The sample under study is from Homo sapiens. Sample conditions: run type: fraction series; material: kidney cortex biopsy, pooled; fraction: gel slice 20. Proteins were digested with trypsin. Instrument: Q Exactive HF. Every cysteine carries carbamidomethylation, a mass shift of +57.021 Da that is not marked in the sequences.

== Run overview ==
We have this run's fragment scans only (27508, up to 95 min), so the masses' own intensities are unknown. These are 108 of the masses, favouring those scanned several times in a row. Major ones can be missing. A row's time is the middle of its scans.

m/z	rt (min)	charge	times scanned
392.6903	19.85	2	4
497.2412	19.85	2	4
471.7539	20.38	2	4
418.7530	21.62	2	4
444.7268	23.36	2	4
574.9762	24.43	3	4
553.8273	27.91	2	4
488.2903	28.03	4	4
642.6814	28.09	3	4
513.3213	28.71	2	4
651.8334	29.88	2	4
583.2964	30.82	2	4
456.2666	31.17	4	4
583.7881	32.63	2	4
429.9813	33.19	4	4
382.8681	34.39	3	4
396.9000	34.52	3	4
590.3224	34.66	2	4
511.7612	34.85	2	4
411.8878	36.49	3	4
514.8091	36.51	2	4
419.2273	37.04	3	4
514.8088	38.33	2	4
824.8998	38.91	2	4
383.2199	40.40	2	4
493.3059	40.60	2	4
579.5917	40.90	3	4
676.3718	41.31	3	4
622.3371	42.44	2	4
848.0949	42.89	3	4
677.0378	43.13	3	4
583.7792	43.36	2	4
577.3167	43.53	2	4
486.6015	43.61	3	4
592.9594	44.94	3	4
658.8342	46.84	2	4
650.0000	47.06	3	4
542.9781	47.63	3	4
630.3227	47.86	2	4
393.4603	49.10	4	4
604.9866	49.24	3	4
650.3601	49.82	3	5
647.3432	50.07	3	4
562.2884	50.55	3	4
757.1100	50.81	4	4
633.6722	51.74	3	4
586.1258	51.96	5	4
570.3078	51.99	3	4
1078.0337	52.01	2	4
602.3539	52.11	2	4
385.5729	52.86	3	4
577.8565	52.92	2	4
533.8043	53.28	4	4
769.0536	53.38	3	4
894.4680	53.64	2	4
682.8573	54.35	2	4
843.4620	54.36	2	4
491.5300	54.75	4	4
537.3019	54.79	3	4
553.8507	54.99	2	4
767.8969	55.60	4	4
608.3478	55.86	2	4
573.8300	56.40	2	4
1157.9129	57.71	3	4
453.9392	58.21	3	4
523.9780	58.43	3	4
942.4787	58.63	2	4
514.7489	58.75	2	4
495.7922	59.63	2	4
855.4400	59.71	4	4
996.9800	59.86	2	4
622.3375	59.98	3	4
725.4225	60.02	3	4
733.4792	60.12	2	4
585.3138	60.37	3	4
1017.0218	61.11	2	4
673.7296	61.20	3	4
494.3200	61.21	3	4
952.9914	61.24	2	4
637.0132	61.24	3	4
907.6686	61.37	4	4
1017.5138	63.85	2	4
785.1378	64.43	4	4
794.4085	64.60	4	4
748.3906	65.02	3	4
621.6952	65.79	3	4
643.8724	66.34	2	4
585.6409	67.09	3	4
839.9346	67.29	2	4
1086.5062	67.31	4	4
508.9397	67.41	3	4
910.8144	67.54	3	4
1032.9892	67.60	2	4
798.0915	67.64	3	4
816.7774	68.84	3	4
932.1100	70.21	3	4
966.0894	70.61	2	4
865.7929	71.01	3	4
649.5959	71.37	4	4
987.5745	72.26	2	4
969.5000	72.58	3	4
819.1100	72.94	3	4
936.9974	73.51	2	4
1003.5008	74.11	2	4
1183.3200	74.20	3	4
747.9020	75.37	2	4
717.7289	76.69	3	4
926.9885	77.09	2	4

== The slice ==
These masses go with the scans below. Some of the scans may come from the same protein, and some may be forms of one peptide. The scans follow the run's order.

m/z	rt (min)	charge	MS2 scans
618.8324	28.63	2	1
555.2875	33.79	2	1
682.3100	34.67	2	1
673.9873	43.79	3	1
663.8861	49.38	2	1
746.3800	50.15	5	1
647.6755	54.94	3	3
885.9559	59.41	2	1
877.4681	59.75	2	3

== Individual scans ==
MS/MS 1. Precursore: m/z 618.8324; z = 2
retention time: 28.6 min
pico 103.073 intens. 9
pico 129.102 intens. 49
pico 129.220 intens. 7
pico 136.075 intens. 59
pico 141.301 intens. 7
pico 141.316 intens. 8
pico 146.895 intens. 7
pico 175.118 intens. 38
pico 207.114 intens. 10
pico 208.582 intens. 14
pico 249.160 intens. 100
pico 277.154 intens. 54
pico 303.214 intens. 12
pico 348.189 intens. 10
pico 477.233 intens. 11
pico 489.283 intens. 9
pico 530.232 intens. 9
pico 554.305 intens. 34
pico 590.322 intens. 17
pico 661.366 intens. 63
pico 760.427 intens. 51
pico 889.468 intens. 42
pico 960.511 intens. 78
Ion assignments: 249.160 is a2, 960.511 is y9, 661.366 is y6, 136.075 is immonium Y, 277.154 is b2, 760.427 is y7, 889.468 is y8, 175.118 is y1, 590.322 is y5, 303.214 is y2, 477.233 is b4, 348.189 is b3, 489.283 is y4
Top candidate: YLAEVATGEKR 99%

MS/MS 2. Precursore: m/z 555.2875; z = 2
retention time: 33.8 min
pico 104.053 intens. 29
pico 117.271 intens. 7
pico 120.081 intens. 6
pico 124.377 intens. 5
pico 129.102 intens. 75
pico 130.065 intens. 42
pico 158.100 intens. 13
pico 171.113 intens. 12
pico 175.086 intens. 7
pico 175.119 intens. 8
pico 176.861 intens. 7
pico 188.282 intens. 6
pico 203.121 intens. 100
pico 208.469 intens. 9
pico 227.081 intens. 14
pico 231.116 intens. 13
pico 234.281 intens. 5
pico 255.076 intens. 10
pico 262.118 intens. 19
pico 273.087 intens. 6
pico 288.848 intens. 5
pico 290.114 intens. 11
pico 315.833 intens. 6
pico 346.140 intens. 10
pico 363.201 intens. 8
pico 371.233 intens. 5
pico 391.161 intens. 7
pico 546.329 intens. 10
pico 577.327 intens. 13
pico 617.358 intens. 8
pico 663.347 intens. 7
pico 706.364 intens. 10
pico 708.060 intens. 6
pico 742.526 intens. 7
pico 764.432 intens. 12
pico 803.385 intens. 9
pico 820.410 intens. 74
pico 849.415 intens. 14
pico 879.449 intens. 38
Ion assignments: 203.121 is a2, 129.102 is y1-H2O, 879.449 is y8, 104.053 is immonium M, 231.116 is b2, 764.432 is y7, 546.329 is y5, 346.140 is b3, 617.358 is y6, 391.161 is int. DFAG, 120.081 is immonium F
Top candidate: MVDFAGVKDK 90%

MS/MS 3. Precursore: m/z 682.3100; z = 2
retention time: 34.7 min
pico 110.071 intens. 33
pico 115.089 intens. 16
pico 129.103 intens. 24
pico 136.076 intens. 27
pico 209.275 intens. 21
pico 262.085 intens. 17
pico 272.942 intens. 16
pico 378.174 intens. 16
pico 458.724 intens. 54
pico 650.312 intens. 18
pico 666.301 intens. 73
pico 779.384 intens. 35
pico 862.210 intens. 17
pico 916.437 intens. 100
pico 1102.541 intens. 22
Ion assignments: 666.301 is b5, 779.384 is b6, 129.103 is y1-H2O, 1102.541 is y8, 262.085 is b2
Top candidate: CTEKFLCFMK 70%; else NM(ox)SVHLSPCFR 15%

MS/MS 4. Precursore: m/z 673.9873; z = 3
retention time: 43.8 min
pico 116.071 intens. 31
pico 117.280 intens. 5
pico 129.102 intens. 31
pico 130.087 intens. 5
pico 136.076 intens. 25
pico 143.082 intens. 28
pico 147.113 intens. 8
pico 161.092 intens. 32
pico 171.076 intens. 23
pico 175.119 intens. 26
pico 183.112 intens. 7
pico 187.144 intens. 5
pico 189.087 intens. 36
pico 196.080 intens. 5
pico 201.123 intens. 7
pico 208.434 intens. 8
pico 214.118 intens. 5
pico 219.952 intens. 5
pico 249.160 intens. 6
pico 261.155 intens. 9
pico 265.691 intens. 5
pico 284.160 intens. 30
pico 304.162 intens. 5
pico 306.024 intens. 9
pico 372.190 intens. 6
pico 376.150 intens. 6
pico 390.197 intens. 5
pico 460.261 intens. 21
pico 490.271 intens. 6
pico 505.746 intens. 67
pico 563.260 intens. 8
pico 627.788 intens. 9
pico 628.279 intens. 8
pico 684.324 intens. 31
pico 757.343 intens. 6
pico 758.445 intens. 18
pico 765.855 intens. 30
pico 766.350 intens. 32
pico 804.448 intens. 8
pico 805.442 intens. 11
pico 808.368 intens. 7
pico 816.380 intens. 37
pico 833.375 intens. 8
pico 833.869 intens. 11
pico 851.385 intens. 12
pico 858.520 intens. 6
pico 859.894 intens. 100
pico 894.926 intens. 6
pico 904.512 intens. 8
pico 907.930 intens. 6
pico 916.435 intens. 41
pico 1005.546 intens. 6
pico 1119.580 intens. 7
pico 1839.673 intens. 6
Ion assignments: 859.894 is y13++, 505.746 is y7++, 916.435 is y14++, 816.380 is y12++, 189.087 is b2, 161.092 is a2, 766.350 is y11++ isotope, 684.324 is y10++, 284.160 is b3-H2O, 765.855 is y11++, 175.119 is y1, 136.076 is immonium Y, 171.076 is b2-H2O, 460.261 is y3, 851.385 is y13-NH3++, 563.260 is y8++, 201.123 is int. LS, 183.112 is int. LS-H2O, 907.930 is y14-NH3++, 757.343 is y11-NH3++, 304.162 is y2
Top candidate: STLSTYLEDCKFDRER 99%

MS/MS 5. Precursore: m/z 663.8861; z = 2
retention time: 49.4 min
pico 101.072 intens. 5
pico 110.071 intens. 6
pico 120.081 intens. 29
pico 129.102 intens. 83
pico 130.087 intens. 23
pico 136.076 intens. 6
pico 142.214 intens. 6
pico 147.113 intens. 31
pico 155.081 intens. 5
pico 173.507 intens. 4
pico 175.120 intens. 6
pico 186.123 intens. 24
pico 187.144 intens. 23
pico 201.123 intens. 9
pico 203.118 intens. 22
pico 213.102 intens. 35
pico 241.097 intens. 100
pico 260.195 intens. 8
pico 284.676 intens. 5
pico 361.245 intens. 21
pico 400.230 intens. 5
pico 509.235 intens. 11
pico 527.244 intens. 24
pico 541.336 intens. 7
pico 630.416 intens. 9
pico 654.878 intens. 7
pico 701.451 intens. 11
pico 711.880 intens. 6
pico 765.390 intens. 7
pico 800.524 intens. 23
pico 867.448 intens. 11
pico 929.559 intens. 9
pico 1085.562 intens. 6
Ion assignments: 129.102 is y1-H2O, 147.113 is y1, 527.244 is b5, 130.087 is y1-NH3, 800.524 is y8, 361.245 is y3, 509.235 is b5-H2O, 701.451 is y7, 867.448 is b9, 929.559 is y9, 630.416 is y6, 260.195 is y2, 654.878 is precursor-H2O++, 101.072 is immonium Q
Top candidate: (pyro)-QTGKEVAGLVTLK 99%

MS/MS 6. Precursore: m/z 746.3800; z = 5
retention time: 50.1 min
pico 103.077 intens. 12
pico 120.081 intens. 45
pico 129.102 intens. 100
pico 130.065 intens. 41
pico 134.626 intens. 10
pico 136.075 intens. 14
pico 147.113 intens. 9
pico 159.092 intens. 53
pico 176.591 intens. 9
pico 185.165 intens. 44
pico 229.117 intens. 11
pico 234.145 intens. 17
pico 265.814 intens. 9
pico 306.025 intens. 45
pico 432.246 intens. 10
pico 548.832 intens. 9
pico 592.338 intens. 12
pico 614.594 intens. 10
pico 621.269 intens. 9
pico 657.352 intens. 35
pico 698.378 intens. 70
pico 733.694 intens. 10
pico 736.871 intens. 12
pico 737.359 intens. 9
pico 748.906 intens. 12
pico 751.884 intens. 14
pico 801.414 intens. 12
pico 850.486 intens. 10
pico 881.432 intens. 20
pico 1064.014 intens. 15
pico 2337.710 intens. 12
Ion assignments: 129.102 is y1-H2O, 698.378 is y14++, 159.092 is immonium W, 120.081 is immonium F, 185.165 is a2, 657.352 is y7, 881.432 is b15++, 234.145 is y2, 136.075 is immonium Y, 751.884 is b13++, 748.906 is y15++, 592.338 is y12++, 801.414 is b14++, 229.117 is int. VE, 850.486 is b7, 548.832 is y11++, 147.113 is y1
Top candidate: LVKAFQYVETHGEVCPANWTPDSPTIKPSPAASK as its M+2 isotope 80%; else LVKAFQYVETHGEVCPAN(deam)WTPDSPTIKPSPAASK as its M+1 isotope 10%

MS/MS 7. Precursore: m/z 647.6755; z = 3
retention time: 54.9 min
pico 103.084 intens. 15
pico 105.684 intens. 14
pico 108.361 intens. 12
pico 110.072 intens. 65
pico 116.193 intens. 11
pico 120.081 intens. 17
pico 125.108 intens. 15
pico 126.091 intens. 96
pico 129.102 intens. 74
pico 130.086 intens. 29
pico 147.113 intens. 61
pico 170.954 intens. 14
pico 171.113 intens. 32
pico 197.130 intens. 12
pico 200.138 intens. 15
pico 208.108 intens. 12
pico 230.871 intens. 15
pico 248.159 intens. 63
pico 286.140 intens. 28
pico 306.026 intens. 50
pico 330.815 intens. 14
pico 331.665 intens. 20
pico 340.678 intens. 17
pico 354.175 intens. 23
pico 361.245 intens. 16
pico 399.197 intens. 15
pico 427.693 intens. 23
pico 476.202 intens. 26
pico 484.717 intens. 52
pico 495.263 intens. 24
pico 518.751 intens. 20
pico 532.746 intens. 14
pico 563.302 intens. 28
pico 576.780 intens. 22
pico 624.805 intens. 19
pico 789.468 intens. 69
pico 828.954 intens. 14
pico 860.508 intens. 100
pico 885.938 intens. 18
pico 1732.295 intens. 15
Ion assignments: 860.508 is y8, 129.102 is y1-H2O, 789.468 is y7, 110.072 is immonium H, 248.159 is y2, 147.113 is y1, 484.717 is b9++, 171.113 is int. GL, 130.086 is y1-NH3, 563.302 is y5, 476.202 is b9-NH3++, 495.263 is b5-H2O, 427.693 is b8++, 576.780 is b11++, 624.805 is b12-NH3++, 361.245 is y3, 532.746 is b10-NH3++
Top candidate: (carb)-KNGGLGHM(ox)NIALLSDLTK 25%

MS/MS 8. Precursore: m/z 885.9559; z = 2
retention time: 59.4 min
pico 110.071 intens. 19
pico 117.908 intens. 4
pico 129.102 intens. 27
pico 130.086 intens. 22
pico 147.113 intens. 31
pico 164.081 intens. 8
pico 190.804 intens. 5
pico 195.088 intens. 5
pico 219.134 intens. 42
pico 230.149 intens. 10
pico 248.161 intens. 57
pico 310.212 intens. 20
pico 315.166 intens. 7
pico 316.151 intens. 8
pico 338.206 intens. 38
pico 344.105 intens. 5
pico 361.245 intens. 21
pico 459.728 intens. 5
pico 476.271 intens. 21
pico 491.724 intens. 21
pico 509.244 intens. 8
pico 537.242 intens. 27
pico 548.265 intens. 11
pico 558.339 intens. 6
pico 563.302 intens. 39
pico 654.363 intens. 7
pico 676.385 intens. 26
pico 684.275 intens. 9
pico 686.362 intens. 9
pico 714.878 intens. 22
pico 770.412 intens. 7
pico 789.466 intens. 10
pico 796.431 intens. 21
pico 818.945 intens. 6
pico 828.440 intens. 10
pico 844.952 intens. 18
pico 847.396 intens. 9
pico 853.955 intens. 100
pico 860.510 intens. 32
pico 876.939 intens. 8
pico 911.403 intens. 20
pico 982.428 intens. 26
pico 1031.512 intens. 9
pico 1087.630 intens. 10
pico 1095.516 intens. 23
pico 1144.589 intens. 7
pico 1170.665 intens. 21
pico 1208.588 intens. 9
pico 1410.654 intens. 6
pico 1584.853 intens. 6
Ion assignments: 853.955 is precursor-CH4SO++, 248.161 is y2, 563.302 is y5, 860.510 is y8, 147.113 is y1, 129.102 is y1-H2O, 537.242 is b6, 676.385 is y6, 982.428 is b10, 1095.516 is b11, 714.878 is y13++, 130.086 is y1-NH3, 361.245 is y3, 1170.665 is y11-CH4SO, 476.271 is y4, 491.724 is b10++, 911.403 is b9, 110.071 is immonium H, 548.265 is b11++, 1087.630 is y10, 828.440 is y16++, 230.149 is y2-H2O, 789.466 is y7, 684.275 is b7, 1208.588 is b12, 686.362 is y12++, 876.939 is precursor-H2O++, 316.151 is int. LSD, 509.244 is a6, 654.363 is y12-CH4SO++, 1410.654 is b14, 195.088 is int. GH
Top candidate: N(deam)GGLGHM(ox)NIALLSDLTK 99%

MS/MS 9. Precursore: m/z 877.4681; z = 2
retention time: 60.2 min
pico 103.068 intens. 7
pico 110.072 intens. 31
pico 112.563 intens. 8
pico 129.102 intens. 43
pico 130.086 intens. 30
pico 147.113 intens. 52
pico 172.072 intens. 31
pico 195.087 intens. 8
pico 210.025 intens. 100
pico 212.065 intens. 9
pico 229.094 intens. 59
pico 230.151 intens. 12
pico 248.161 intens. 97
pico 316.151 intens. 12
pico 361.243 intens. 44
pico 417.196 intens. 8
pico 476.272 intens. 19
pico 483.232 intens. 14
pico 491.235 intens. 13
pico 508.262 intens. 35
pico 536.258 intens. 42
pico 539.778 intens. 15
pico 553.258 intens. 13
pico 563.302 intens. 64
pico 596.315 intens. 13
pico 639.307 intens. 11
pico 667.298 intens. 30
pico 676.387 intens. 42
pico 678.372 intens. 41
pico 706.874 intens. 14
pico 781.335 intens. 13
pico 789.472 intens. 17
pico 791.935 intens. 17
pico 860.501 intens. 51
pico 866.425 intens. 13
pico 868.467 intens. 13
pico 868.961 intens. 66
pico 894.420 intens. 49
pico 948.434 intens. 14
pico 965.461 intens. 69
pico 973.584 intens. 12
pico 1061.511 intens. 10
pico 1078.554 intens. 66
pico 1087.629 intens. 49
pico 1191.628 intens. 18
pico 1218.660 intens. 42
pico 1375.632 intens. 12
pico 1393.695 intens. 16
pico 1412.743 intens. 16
Compared with scan 8, the neutral mass is about 16.98 Da lighter. Shared peaks include that scan's y2, y3, y4, y5, y6, y7, y8 and y10. Moved by the same mass, divided by the ion's charge: scan 8's b7 to 667.298, b9 to 894.420, b10 to 965.461, b10++ to 483.232, b11 to 1078.554.
Ion assignments: 248.161 is y2, 965.461 is b10, 868.961 is precursor-NH3++, 1078.554 is b11, 563.302 is y5, 229.094 is b3, 147.113 is y1, 860.501 is y8, 1087.629 is y10, 894.420 is b9, 361.243 is y3, 129.102 is y1-H2O, 536.258 is b6, 676.387 is y6, 1218.660 is y11, 678.372 is y12++, 508.262 is a6, 172.072 is b2, 110.072 is immonium H, 667.298 is b7, 130.086 is y1-NH3, 476.272 is y4, 1191.628 is b12, 789.472 is y7, 791.935 is y15++, 1412.743 is y13, 1393.695 is b14, 539.778 is b11++, 483.232 is b10++, 706.874 is y13++, 948.434 is b10-NH3, 781.335 is b8, 868.467 is precursor-H2O++, 866.425 is a9, 596.315 is b12++, 230.151 is y2-H2O, 316.151 is int. LSD, 973.584 is y9, 1061.511 is b11-NH3, 212.065 is b3-NH3, 417.196 is int. SDLT, 195.087 is int. GH
Top candidate: NGGLGHMNIALLSDLTK 99%

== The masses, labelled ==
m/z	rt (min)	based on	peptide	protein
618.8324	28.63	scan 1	YLAEVATGEKR	YWHAG
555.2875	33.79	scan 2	MVDFAGVKDK	COMT
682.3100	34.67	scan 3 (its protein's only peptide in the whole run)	CTEKFLCFMK (uncertain)	MIS12, if the peptide is right (rests on one peptide)
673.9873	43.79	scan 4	STLSTYLEDCKFDRER	COMMD3
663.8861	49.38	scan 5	(pyro)-QTGKEVAGLVTLK	MRPL11
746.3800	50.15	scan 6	LVKAFQYVETHGEVCPANWTPDSPTIKPSPAASK as its M+2 isotope (uncertain)	PRDX3
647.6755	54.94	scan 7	(carb)-KNGGLGHM(ox)NIALLSDLTK (only a guess)	PRDX3, if the peptide is right
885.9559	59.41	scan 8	N(deam)GGLGHM(ox)NIALLSDLTK	PRDX3
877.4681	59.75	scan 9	NGGLGHMNIALLSDLTK	PRDX3

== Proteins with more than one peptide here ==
- Scans 6, 8 and 9: 2 peptides of Thioredoxin-dependent peroxide reductase, mitochondrial (PRDX3, P30048). These scans cover residues 150-166 and 215-248 of its 256 residues. Scan 7 may belong here too.